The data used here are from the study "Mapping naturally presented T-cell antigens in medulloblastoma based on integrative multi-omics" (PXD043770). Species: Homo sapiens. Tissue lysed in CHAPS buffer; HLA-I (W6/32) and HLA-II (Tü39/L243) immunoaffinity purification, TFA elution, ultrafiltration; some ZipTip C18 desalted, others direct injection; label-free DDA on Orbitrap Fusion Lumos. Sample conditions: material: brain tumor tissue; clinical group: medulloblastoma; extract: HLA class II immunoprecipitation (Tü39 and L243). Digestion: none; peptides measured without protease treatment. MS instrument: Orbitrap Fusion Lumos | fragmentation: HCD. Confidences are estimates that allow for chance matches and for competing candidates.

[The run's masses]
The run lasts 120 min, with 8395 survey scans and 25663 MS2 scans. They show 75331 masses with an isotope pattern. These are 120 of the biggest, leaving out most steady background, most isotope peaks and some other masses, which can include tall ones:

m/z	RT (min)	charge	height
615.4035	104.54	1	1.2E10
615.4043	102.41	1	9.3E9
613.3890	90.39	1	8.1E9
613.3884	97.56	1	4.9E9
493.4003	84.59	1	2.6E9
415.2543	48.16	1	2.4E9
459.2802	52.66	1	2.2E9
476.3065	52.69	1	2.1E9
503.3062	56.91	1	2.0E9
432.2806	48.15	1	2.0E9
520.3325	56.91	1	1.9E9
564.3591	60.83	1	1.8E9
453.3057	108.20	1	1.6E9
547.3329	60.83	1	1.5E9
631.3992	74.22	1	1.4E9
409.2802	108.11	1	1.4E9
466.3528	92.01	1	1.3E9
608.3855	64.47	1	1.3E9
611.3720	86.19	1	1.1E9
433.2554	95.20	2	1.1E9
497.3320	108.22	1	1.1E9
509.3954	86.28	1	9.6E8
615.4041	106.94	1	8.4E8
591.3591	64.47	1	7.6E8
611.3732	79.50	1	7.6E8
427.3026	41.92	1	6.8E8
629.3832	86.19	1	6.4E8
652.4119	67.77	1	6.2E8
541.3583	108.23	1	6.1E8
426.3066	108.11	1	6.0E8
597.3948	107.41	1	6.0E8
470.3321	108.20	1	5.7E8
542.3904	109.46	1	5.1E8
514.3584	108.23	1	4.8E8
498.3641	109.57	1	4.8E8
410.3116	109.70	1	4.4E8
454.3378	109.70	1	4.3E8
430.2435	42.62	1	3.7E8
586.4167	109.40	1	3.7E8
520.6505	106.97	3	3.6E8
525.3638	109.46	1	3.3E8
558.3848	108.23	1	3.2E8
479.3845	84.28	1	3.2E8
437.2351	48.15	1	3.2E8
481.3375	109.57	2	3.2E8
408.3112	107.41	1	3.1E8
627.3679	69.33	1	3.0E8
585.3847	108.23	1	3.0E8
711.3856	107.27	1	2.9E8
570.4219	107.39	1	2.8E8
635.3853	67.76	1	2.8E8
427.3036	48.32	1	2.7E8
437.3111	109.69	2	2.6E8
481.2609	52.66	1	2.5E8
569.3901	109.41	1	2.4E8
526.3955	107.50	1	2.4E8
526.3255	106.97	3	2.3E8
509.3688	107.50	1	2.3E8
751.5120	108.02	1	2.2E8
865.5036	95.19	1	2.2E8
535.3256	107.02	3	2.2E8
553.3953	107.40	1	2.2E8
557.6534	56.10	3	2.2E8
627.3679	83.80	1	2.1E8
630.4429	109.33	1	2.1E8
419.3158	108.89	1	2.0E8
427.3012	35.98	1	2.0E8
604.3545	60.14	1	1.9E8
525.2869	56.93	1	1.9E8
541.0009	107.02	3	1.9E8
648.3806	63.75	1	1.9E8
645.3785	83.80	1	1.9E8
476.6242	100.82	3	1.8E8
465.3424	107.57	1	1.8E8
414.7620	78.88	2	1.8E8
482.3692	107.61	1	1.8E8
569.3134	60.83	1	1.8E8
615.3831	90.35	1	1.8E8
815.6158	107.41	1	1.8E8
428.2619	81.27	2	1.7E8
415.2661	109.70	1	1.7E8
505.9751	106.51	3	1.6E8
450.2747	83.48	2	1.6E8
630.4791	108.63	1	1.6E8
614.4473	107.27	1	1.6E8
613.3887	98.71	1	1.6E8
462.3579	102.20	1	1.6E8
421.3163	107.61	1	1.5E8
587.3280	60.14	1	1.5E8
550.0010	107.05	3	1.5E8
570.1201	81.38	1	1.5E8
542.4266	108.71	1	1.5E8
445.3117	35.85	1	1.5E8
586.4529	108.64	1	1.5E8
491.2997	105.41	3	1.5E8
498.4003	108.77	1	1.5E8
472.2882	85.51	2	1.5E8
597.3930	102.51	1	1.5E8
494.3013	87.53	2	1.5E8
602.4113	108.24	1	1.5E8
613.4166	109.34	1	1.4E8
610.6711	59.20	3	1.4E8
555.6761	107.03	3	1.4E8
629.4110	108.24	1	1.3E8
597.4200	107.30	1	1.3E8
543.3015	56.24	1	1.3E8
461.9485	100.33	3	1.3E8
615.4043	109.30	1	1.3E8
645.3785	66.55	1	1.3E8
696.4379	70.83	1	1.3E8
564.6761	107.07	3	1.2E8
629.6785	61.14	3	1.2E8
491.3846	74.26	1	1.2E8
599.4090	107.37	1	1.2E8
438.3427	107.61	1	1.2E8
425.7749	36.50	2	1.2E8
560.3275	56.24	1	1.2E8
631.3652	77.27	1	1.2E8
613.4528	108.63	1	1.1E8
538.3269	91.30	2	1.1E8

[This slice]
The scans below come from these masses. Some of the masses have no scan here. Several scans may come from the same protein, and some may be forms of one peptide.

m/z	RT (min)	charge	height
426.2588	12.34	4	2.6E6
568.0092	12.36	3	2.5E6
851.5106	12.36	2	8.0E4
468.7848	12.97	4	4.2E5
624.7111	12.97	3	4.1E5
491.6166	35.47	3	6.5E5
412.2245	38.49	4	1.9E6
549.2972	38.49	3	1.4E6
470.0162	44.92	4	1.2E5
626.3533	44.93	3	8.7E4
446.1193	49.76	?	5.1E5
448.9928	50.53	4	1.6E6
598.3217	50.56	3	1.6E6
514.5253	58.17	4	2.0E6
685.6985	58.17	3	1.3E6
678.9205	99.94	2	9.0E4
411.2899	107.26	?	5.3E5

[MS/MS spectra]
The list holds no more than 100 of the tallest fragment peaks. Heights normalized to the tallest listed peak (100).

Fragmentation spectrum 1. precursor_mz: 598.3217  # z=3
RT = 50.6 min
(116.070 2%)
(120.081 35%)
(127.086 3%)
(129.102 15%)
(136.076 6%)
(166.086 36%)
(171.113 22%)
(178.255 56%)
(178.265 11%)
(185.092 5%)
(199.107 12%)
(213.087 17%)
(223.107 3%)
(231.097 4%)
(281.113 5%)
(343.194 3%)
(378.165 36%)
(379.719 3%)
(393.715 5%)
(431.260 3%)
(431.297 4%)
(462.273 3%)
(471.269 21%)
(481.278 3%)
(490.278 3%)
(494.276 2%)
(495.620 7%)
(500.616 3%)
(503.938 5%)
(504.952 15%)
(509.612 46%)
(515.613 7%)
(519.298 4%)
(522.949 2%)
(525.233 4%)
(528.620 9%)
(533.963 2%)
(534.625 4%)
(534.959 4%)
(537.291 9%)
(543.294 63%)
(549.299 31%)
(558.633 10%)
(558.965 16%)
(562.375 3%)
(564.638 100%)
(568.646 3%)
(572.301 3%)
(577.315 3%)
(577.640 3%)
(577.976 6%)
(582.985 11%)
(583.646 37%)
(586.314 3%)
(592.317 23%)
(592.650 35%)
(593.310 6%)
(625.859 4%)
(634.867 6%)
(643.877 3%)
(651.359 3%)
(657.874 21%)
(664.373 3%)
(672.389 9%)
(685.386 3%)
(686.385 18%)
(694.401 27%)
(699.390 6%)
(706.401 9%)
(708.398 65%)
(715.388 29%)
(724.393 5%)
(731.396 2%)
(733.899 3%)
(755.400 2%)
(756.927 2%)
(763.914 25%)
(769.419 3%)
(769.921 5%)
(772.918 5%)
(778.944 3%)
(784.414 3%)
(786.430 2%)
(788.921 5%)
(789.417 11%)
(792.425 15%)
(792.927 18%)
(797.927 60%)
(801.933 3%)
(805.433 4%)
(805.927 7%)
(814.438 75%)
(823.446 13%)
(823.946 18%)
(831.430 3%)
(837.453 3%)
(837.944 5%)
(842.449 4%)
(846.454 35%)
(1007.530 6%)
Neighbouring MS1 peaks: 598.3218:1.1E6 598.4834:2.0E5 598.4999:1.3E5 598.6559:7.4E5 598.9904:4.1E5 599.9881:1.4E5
Top hit: TPGAGRFVPRKTFPDF
P(correct): 0.99
Other contenders: none close
Source protein: Dihydropyrimidinase-related protein 4 (DPYSL4, O14531)
Marked peaks:
120.081 → F immonium
166.086 → y1
171.113 → a2
199.107 → b2
281.113 → y2
378.165 → y3
393.715 → b8++
525.233 → y4
564.638 → y15+++
592.317 → precursor-H2O+++
592.650 → precursor-NH3+++
625.859 → b12-H2O++
634.867 → b12++
699.390 → b13-H2O++
708.398 → b13++
733.899 → y12++
756.927 → b14++
769.419 → y13++
769.921 → y13++ iso1
786.430 → b8
788.921 → y14-H2O++
789.417 → y14-NH3++
797.927 → y14++
805.433 → b15-H2O++
805.927 → b15-NH3++
814.438 → b15++
837.453 → y15-H2O++
837.944 → y15-NH3++
846.454 → y15++
1007.530 → y8

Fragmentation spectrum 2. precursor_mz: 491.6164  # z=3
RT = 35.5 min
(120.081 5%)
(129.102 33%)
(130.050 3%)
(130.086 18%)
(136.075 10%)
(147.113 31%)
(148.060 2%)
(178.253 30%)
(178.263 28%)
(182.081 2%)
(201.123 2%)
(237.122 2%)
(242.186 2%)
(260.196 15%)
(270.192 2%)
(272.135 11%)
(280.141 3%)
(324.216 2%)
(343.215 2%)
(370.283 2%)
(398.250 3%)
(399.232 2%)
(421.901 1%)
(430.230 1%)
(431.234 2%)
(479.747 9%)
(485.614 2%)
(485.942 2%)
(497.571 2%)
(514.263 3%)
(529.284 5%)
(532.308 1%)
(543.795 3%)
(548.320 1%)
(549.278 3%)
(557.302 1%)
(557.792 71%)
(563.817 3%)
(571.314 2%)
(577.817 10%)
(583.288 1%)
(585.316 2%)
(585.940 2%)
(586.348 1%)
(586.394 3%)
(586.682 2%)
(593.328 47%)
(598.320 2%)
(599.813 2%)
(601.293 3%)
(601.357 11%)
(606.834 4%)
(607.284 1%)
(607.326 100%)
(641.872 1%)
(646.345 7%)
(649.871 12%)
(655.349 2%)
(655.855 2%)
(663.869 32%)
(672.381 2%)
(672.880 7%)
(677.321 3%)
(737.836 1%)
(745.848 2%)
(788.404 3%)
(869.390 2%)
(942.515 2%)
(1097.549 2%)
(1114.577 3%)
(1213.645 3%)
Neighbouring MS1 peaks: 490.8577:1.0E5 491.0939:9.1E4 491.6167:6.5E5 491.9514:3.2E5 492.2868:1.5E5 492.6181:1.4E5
Top hit: RDMRQTVAVGVIK
P(correct): 0.99
Other contenders: none close
Source protein: Elongation factor 1-alpha 1 (EEF1A1, P68104) (or a close relative)
Marked peaks:
129.102 → y1-H2O
130.086 → y1-NH3
147.113 → y1
201.123 → TV internal
242.186 → y2-H2O
260.196 → y2
272.135 → b2
280.141 → b4++
479.747 → b8++
485.614 → precursor-H2O+++
485.942 → precursor-NH3+++
529.284 → b9++
549.278 → b10-NH3++
557.792 → b10++
586.394 → y6
598.320 → b11-H2O++
601.357 → y11++
607.326 → b11++
649.871 → y12-H2O++
655.349 → b12-NH3++
655.855 → b12-NH3++ iso1
663.869 → b12++
1097.549 → b10-NH3
1114.577 → b10
1213.645 → b11

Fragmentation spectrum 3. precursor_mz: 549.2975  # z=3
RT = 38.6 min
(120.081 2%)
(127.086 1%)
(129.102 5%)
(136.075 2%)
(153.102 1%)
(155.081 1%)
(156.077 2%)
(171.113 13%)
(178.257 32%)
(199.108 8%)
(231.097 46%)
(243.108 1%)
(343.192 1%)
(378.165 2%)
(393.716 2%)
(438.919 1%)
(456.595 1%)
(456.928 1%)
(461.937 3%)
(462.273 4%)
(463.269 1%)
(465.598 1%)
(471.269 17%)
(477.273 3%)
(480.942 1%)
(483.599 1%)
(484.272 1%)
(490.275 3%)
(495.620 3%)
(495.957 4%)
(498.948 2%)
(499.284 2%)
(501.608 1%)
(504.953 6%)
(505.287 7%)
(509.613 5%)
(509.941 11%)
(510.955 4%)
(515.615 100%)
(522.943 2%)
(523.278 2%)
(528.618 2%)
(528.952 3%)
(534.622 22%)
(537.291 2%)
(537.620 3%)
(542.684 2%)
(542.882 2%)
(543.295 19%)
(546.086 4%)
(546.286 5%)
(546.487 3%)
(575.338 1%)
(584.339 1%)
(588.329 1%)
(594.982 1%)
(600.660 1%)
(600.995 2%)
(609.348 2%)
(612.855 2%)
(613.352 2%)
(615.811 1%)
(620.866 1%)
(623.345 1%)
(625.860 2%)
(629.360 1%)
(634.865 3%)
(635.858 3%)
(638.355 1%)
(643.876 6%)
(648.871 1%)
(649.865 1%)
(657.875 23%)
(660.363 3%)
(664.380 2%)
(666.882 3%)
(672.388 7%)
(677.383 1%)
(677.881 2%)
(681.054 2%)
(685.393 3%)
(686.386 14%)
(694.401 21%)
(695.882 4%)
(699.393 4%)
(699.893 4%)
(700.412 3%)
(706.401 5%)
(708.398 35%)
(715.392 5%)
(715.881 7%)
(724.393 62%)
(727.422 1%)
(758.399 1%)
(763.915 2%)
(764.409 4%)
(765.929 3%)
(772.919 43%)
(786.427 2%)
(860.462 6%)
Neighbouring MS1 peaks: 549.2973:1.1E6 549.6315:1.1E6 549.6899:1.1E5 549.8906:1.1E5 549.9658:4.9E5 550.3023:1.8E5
Against scan 1, this peptide measures about 147.07 Da lighter. The peaks in common include that scan's b2, b8, b8++, b12++ and b13++. Moved by the same mass, divided by the ion's charge: scan 1's y3 to 231.097 (y2 here), y4 to 378.165 (y3 here), y8 to 860.462 (y7 here), y12++ to 660.363 (y11++ here), y13++ to 695.882 (y12++ here).
Top hit: TPGAGRFVPRKTFPD
P(correct): 0.99
Other contenders: none close
Source protein: Dihydropyrimidinase-related protein 4 (DPYSL4, O14531)
Marked peaks:
120.081 → F immonium
127.086 → PG-CO internal
155.081 → PG internal
171.113 → a2
199.108 → b2
231.097 → y2
378.165 → y3
393.716 → b8++
515.615 → y14+++
543.295 → precursor-H2O+++
575.338 → b11-H2O++
584.339 → b11++
623.345 → y10-NH3++
625.860 → b12-H2O++
634.865 → b12++
660.363 → y11++
695.882 → y12++
699.393 → b13-H2O++
699.893 → b13-H2O++ iso1
708.398 → b13++
715.392 → y13-H2O++
715.881 → y13-NH3++
724.393 → y13++
727.422 → PRKTFP internal
763.915 → y14-H2O++
764.409 → y14-NH3++
772.919 → y14++
786.427 → b8
860.462 → y7

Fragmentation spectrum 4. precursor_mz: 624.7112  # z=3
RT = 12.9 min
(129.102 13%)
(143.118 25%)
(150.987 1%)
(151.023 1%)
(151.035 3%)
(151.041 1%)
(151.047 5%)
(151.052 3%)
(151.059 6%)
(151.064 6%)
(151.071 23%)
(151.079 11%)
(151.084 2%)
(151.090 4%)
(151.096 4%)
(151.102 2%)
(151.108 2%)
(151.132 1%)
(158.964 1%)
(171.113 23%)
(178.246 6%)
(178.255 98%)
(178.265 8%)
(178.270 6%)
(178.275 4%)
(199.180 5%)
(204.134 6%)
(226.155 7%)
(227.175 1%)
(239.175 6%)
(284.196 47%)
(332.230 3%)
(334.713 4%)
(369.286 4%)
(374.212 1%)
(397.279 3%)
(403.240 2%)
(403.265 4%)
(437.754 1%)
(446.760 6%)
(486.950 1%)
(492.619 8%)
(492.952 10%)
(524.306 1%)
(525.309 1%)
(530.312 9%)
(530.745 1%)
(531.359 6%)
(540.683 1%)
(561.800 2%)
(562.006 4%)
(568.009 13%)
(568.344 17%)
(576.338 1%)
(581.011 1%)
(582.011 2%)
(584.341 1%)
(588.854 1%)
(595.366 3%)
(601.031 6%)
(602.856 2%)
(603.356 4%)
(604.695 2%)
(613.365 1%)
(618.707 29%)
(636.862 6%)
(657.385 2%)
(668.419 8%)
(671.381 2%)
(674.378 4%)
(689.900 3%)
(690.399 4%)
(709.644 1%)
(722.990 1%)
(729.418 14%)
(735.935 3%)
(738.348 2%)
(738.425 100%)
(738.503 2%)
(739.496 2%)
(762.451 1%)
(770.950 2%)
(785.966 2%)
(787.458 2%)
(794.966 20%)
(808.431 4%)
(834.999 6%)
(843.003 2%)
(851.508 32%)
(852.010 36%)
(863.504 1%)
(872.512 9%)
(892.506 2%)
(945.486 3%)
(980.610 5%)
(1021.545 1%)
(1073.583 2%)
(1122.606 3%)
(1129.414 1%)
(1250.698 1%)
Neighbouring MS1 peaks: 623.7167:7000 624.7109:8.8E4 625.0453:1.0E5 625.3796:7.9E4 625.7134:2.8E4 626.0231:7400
Top hit: AVLLPKKTESHHKAKGK
P(correct): 0.99
Other contenders: none close
Source protein: Histone H2A type 1-B/E (H2AC4, P04908) (or a close relative)
Marked peaks:
129.102 → y1-H2O
143.118 → a2
171.113 → b2
199.180 → LL-CO internal
204.134 → y2
226.155 → PK internal
227.175 → LL internal
284.196 → b3
332.230 → y3
334.713 → y6++
369.286 → a4
397.279 → b4
403.240 → y7++
403.265 → y4
437.754 → y8-H2O++
446.760 → y8++
530.312 → y14+++
531.359 → y5
561.800 → y10++
568.009 → y15+++
568.344 → y15+++ iso1
584.341 → PKKTE internal
601.031 → y16+++
602.856 → b11++
618.707 → precursor-H2O+++
668.419 → y6
671.381 → b12++
689.900 → y12++
690.399 → y12++ iso1
729.418 → y13-H2O++
738.425 → y13++
770.950 → b14++
785.966 → y14-H2O++
794.966 → y14++
834.999 → b15++
843.003 → y15-NH3++
851.508 → y15++
852.010 → y15++ iso1
863.504 → b16++
892.506 → y8
980.610 → b9
1021.545 → y9
1122.606 → y10
1250.698 → y11

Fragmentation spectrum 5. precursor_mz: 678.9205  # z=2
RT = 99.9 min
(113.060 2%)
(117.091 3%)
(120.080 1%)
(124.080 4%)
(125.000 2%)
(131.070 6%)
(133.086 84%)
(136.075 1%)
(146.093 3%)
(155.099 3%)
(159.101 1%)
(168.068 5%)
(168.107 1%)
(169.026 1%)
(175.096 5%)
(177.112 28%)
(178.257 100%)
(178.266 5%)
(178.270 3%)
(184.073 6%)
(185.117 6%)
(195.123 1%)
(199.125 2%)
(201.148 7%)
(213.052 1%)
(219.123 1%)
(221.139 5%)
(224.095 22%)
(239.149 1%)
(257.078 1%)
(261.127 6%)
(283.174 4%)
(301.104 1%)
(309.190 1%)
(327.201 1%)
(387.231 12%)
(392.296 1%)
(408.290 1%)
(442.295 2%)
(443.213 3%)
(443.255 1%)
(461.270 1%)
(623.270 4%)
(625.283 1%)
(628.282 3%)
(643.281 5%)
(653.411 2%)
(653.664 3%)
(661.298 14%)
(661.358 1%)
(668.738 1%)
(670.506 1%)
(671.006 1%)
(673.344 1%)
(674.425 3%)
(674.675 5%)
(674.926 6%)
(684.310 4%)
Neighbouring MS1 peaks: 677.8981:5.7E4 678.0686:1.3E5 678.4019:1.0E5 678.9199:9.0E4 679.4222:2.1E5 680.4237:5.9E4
Top hit: no reliable match

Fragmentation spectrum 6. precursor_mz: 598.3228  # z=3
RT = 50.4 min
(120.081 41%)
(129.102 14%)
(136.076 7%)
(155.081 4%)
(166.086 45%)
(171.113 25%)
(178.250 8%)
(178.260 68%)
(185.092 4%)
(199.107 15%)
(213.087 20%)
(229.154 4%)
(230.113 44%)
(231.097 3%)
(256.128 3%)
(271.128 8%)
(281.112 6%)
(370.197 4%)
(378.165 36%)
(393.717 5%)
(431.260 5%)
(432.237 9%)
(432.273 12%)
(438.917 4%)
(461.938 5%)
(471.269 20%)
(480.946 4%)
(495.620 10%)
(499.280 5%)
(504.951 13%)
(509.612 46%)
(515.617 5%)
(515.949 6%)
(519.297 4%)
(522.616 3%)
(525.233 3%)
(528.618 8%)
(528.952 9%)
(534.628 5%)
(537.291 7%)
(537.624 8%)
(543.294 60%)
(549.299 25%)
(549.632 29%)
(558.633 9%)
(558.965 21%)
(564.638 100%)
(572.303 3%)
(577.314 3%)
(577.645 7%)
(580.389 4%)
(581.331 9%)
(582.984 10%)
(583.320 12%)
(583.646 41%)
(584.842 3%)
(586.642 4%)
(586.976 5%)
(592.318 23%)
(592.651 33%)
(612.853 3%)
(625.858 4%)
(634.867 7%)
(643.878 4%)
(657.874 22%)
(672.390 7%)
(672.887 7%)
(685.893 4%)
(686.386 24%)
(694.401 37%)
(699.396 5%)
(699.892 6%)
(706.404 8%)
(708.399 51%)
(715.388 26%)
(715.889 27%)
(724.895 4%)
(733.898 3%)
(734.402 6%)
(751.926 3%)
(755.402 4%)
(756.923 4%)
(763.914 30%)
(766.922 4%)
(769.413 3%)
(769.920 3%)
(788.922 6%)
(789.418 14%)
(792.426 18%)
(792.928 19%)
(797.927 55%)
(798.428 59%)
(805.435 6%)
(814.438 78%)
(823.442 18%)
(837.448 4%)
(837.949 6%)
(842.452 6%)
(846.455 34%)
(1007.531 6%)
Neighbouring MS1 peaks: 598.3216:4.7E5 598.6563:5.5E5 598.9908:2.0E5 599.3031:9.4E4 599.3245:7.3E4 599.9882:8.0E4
Same precursor as scan 1 and at about the same time. Shared peaks include that scan's y3, y4, y8, y12++, y13++, y14++, y15++ and y15+++.
Top hit: TPGAGRFVPRKTFPDF
P(correct): 0.99
Other contenders: none close
Source protein: Dihydropyrimidinase-related protein 4 (DPYSL4, O14531)
Marked peaks:
120.081 → F immonium
166.086 → y1
171.113 → a2
199.107 → b2
256.128 → b3
281.112 → y2
378.165 → y3
393.717 → b8++
432.237 → AGRF internal
525.233 → y4
564.638 → y15+++
592.318 → precursor-H2O+++
592.651 → precursor-NH3+++
625.858 → b12-H2O++
634.867 → b12++
699.396 → b13-H2O++
699.892 → b13-H2O++ iso1
708.399 → b13++
724.895 → y12-H2O++
733.898 → y12++
756.923 → b14++
769.413 → y13++
769.920 → y13++ iso1
788.922 → y14-H2O++
789.418 → y14-NH3++
797.927 → y14++
798.428 → y14++ iso1
805.435 → b15-H2O++
814.438 → b15++
837.448 → y15-H2O++
837.949 → y15-H2O++ iso1
846.455 → y15++
1007.531 → y8

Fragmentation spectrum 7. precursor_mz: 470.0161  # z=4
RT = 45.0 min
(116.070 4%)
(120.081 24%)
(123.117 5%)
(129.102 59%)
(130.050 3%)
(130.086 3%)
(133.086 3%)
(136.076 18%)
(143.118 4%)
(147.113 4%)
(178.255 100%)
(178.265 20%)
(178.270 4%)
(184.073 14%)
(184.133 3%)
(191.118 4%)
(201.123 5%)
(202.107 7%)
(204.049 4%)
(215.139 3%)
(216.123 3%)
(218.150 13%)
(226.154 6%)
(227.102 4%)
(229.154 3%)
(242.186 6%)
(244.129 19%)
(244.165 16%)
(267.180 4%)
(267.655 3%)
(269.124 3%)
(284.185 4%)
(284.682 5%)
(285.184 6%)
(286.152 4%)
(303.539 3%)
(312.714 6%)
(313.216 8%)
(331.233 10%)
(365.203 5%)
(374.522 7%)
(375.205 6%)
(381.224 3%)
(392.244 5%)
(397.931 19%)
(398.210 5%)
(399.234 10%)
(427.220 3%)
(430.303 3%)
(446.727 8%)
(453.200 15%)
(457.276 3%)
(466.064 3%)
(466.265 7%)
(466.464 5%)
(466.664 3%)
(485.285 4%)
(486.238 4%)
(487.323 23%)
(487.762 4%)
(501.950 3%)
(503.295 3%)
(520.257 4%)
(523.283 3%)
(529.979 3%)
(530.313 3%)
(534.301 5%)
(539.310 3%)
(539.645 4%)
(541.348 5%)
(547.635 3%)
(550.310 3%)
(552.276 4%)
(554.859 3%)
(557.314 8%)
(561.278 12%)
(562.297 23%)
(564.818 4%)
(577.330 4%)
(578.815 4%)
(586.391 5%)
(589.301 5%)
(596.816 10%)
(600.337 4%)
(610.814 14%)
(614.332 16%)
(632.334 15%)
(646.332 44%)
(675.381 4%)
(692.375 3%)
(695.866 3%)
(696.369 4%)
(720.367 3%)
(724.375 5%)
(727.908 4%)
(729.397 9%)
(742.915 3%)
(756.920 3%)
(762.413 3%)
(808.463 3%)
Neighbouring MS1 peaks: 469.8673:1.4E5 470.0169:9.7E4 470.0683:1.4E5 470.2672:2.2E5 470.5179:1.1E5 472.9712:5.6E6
Top hit: FAVRDM(ox)RQTVAVGVIKA
P(correct): 0.99
Other contenders: none close
Source protein: Elongation factor 1-alpha 1 (EEF1A1, P68104) (or a close relative)
Marked peaks:
120.081 → F immonium
191.118 → a2
201.123 → y2-NH3
218.150 → y2
244.165 → y5++
285.184 → y6-NH3++
286.152 → b5-H2O++
331.233 → y3
374.522 → b9+++
430.303 → y4
446.727 → b7++
485.285 → RQTV internal
487.323 → y5
552.276 → b9-H2O++
561.278 → b9++
577.330 → y16+++
586.391 → y6
610.814 → b10++
646.332 → b11++
695.866 → b12++
696.369 → b12++ iso1
724.375 → b13++

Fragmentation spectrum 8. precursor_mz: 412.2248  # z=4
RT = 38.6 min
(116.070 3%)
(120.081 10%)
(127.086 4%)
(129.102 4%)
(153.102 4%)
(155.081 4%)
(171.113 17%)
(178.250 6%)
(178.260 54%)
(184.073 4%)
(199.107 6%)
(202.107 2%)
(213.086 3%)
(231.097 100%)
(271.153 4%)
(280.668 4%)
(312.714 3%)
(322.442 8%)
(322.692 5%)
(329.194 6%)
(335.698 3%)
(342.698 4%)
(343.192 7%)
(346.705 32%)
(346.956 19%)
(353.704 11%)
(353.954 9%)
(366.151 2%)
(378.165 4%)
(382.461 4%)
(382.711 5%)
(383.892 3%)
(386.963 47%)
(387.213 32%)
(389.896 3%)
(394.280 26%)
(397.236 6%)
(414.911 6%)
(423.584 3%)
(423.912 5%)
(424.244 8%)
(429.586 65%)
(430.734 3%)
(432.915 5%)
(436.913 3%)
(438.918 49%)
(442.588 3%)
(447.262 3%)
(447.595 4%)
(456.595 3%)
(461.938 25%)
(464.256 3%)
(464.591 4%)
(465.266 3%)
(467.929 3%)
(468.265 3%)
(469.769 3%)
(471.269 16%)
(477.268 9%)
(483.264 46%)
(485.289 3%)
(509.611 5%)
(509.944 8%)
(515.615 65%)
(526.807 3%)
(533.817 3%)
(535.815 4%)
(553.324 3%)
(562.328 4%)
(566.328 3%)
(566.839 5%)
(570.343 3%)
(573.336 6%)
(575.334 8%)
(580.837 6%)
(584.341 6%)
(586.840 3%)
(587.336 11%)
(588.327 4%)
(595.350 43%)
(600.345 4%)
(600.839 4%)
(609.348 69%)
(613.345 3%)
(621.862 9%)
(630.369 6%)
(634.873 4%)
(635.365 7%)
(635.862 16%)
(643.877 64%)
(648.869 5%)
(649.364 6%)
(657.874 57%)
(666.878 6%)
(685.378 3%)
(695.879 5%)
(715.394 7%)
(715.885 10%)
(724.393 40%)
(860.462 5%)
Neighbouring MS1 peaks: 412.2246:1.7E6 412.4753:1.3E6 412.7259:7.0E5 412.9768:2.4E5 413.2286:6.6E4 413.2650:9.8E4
Same neutral mass as scan 3, in a different charge state and at about the same time. Recurring here: that scan's b2, b11++, y2, y3, y7, y12++, y13++ and y14+++.
Top hit: TPGAGRFVPRKTFPD
P(correct): 0.98
Other contenders: none close
Source protein: Dihydropyrimidinase-related protein 4 (DPYSL4, O14531)
Marked peaks:
120.081 → F immonium
171.113 → a2
199.107 → b2
213.086 → y2-H2O
231.097 → y2
378.165 → y3
386.963 → y14++++
387.213 → y14++++ iso1
389.896 → b11+++
430.734 → y7++
464.256 → y12+++
464.591 → y12+++ iso1
483.264 → y13+++
515.615 → y14+++
575.334 → b11-H2O++
584.341 → b11++
630.369 → PRKTF internal
695.879 → y12++
715.394 → y13-H2O++
715.885 → y13-NH3++
724.393 → y13++
860.462 → y7

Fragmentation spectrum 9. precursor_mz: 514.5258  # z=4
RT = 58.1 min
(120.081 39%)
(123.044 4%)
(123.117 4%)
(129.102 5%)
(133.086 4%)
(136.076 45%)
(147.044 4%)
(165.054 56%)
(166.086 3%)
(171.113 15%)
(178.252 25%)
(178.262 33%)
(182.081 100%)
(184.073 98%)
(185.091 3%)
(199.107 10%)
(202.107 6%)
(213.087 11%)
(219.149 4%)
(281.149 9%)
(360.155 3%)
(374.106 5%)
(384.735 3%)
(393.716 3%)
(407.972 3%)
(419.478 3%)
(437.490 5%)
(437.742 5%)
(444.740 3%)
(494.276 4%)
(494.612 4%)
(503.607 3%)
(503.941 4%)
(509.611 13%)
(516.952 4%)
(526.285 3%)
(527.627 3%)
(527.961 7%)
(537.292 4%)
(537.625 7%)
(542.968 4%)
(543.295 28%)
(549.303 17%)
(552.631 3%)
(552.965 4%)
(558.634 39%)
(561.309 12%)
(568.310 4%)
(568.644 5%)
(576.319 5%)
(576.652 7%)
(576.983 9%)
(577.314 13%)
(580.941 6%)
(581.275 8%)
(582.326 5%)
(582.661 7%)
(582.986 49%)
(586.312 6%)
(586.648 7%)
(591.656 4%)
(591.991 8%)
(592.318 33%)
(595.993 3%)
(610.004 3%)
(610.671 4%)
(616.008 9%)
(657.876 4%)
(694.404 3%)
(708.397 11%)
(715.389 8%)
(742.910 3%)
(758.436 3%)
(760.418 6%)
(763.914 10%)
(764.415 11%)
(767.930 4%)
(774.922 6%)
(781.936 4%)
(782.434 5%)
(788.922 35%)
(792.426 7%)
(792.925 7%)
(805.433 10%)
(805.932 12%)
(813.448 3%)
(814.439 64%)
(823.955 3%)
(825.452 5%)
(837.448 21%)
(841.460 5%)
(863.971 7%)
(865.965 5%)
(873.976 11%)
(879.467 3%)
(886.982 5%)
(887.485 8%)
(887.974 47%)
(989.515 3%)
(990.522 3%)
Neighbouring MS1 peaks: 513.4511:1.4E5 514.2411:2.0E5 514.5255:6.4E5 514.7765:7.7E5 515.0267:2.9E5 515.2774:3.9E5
Compared with scan 6, the neutral mass is about 262.13 Da heavier. Recurring here: that scan's b2, b8++, b13++ and b15++. Moved by the same mass, divided by the ion's charge: that scan's b14++ to 887.974 (b16++ here).
Top hit: TPGAGRFVPRKTFPDFVY
P(correct): 0.90
Other contenders: none close
Source protein: Dihydropyrimidinase-related protein 4 (DPYSL4, O14531)
Marked peaks:
120.081 → F immonium
136.076 → Y immonium
171.113 → a2
182.081 → y1
199.107 → b2
281.149 → y2
360.155 → FPD internal
393.716 → b8++
543.295 → b15+++
576.983 → y14+++
577.314 → y14+++ iso1
586.312 → PGAGRF internal
592.318 → b16+++
708.397 → b13++
805.433 → b15-H2O++
805.932 → b15-NH3++
814.439 → b15++
879.467 → b16-NH3++
887.974 → b16++

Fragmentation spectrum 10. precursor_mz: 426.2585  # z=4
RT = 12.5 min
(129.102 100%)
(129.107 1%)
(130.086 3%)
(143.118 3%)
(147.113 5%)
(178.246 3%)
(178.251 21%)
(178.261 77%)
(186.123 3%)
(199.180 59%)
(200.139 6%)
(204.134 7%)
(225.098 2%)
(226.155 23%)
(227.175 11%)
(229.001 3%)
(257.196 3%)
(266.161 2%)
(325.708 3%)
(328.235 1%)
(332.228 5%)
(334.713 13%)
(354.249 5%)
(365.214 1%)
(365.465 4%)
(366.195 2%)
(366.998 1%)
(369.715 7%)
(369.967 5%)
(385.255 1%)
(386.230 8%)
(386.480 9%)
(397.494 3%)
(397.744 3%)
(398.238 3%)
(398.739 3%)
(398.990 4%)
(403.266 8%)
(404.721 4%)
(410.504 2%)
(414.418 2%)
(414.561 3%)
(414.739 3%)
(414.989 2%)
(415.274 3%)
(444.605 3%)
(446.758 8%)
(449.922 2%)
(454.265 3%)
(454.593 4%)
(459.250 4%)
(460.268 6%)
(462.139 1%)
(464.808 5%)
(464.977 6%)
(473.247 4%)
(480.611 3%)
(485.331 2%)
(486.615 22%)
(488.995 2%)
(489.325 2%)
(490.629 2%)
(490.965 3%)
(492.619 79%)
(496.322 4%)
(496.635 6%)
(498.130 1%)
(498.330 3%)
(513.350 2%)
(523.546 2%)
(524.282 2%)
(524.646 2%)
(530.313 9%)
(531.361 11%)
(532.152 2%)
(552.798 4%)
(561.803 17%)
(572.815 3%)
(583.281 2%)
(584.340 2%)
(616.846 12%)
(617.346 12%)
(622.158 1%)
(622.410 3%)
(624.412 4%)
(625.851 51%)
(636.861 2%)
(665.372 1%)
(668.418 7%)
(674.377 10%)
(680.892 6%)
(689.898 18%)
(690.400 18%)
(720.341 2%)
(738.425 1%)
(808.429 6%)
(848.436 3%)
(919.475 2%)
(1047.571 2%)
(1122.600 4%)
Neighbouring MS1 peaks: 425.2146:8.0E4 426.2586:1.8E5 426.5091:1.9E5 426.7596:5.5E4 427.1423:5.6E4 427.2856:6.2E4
Compared with scan 4, this peptide measures about 170.11 Da lighter. The peaks in common include that scan's y6, y6++, y8++, y10, y10++, y12++, y13++ and y14+++. Moved by the same mass: scan 4's b4 to 227.175 (b2 here).
Top hit: LLPKKTESHHKAKGK
P(correct): 0.99
Other contenders: none close
Source protein: Histone H2A type 1-B/E (H2AC4, P04908) (or a close relative)
Marked peaks:
129.102 → y1-H2O
130.086 → y1-NH3
147.113 → y1
186.123 → y2-H2O
199.180 → a2
200.139 → KA internal
204.134 → y2
225.098 → SH internal
226.155 → PK internal
227.175 → b2
257.196 → KK internal
266.161 → HK internal
328.235 → KAK internal
332.228 → y3
334.713 → y6++
354.249 → PKK internal
369.715 → y13++++
369.967 → y13++++ iso1
385.255 → y4-H2O
403.266 → y4
446.758 → y8++
460.268 → y12+++
492.619 → y13+++
530.313 → y14+++
531.361 → y5
552.798 → y10-H2O++
561.803 → y10++
584.340 → PKKTE internal
616.846 → y11-H2O++
617.346 → y11-H2O++ iso1
625.851 → y11++
668.418 → y6
680.892 → y12-H2O++
689.898 → y12++
690.400 → y12++ iso1
738.425 → y13++
1122.600 → y10

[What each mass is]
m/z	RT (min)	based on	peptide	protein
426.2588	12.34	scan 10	LLPKKTESHHKAKGK	H2AC4 (or a close relative)
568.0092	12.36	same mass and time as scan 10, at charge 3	LLPKKTESHHKAKGK	H2AC4 (or a close relative)
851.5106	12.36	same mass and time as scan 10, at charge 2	LLPKKTESHHKAKGK	H2AC4 (or a close relative)
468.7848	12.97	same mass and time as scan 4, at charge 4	AVLLPKKTESHHKAKGK	H2AC4 (or a close relative)
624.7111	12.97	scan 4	AVLLPKKTESHHKAKGK	H2AC4 (or a close relative)
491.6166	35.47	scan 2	RDMRQTVAVGVIK	EEF1A1 (or a close relative)
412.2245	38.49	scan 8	TPGAGRFVPRKTFPD	DPYSL4
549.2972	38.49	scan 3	TPGAGRFVPRKTFPD	DPYSL4
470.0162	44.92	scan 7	FAVRDM(ox)RQTVAVGVIKA	EEF1A1 (or a close relative)
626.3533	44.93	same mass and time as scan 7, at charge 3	FAVRDM(ox)RQTVAVGVIKA	EEF1A1 (or a close relative)
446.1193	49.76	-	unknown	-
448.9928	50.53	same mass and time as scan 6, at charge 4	TPGAGRFVPRKTFPDF	DPYSL4
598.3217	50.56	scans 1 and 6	TPGAGRFVPRKTFPDF	DPYSL4
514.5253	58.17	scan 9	TPGAGRFVPRKTFPDFVY	DPYSL4
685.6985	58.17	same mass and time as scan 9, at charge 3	TPGAGRFVPRKTFPDFVY	DPYSL4
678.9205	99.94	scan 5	unknown	-
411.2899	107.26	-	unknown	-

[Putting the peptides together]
- Scans 1, 3, 6, 8 and 9: 3 peptides of Dihydropyrimidinase-related protein 4 (DPYSL4, O14531). These scans cover residues 462-479 of its 572 residues.
- Scans 2 and 7: 2 peptides of Elongation factor 1-alpha 1 (EEF1A1, P68104). These scans cover residues 424-440 of its 462 residues. Each could also come from a close relative.
- Scans 4 and 10: 2 peptides of Histone H2A type 1-B/E (H2AC4, P04908). These scans cover residues 114-130 of its 130 residues. Each could also come from a close relative.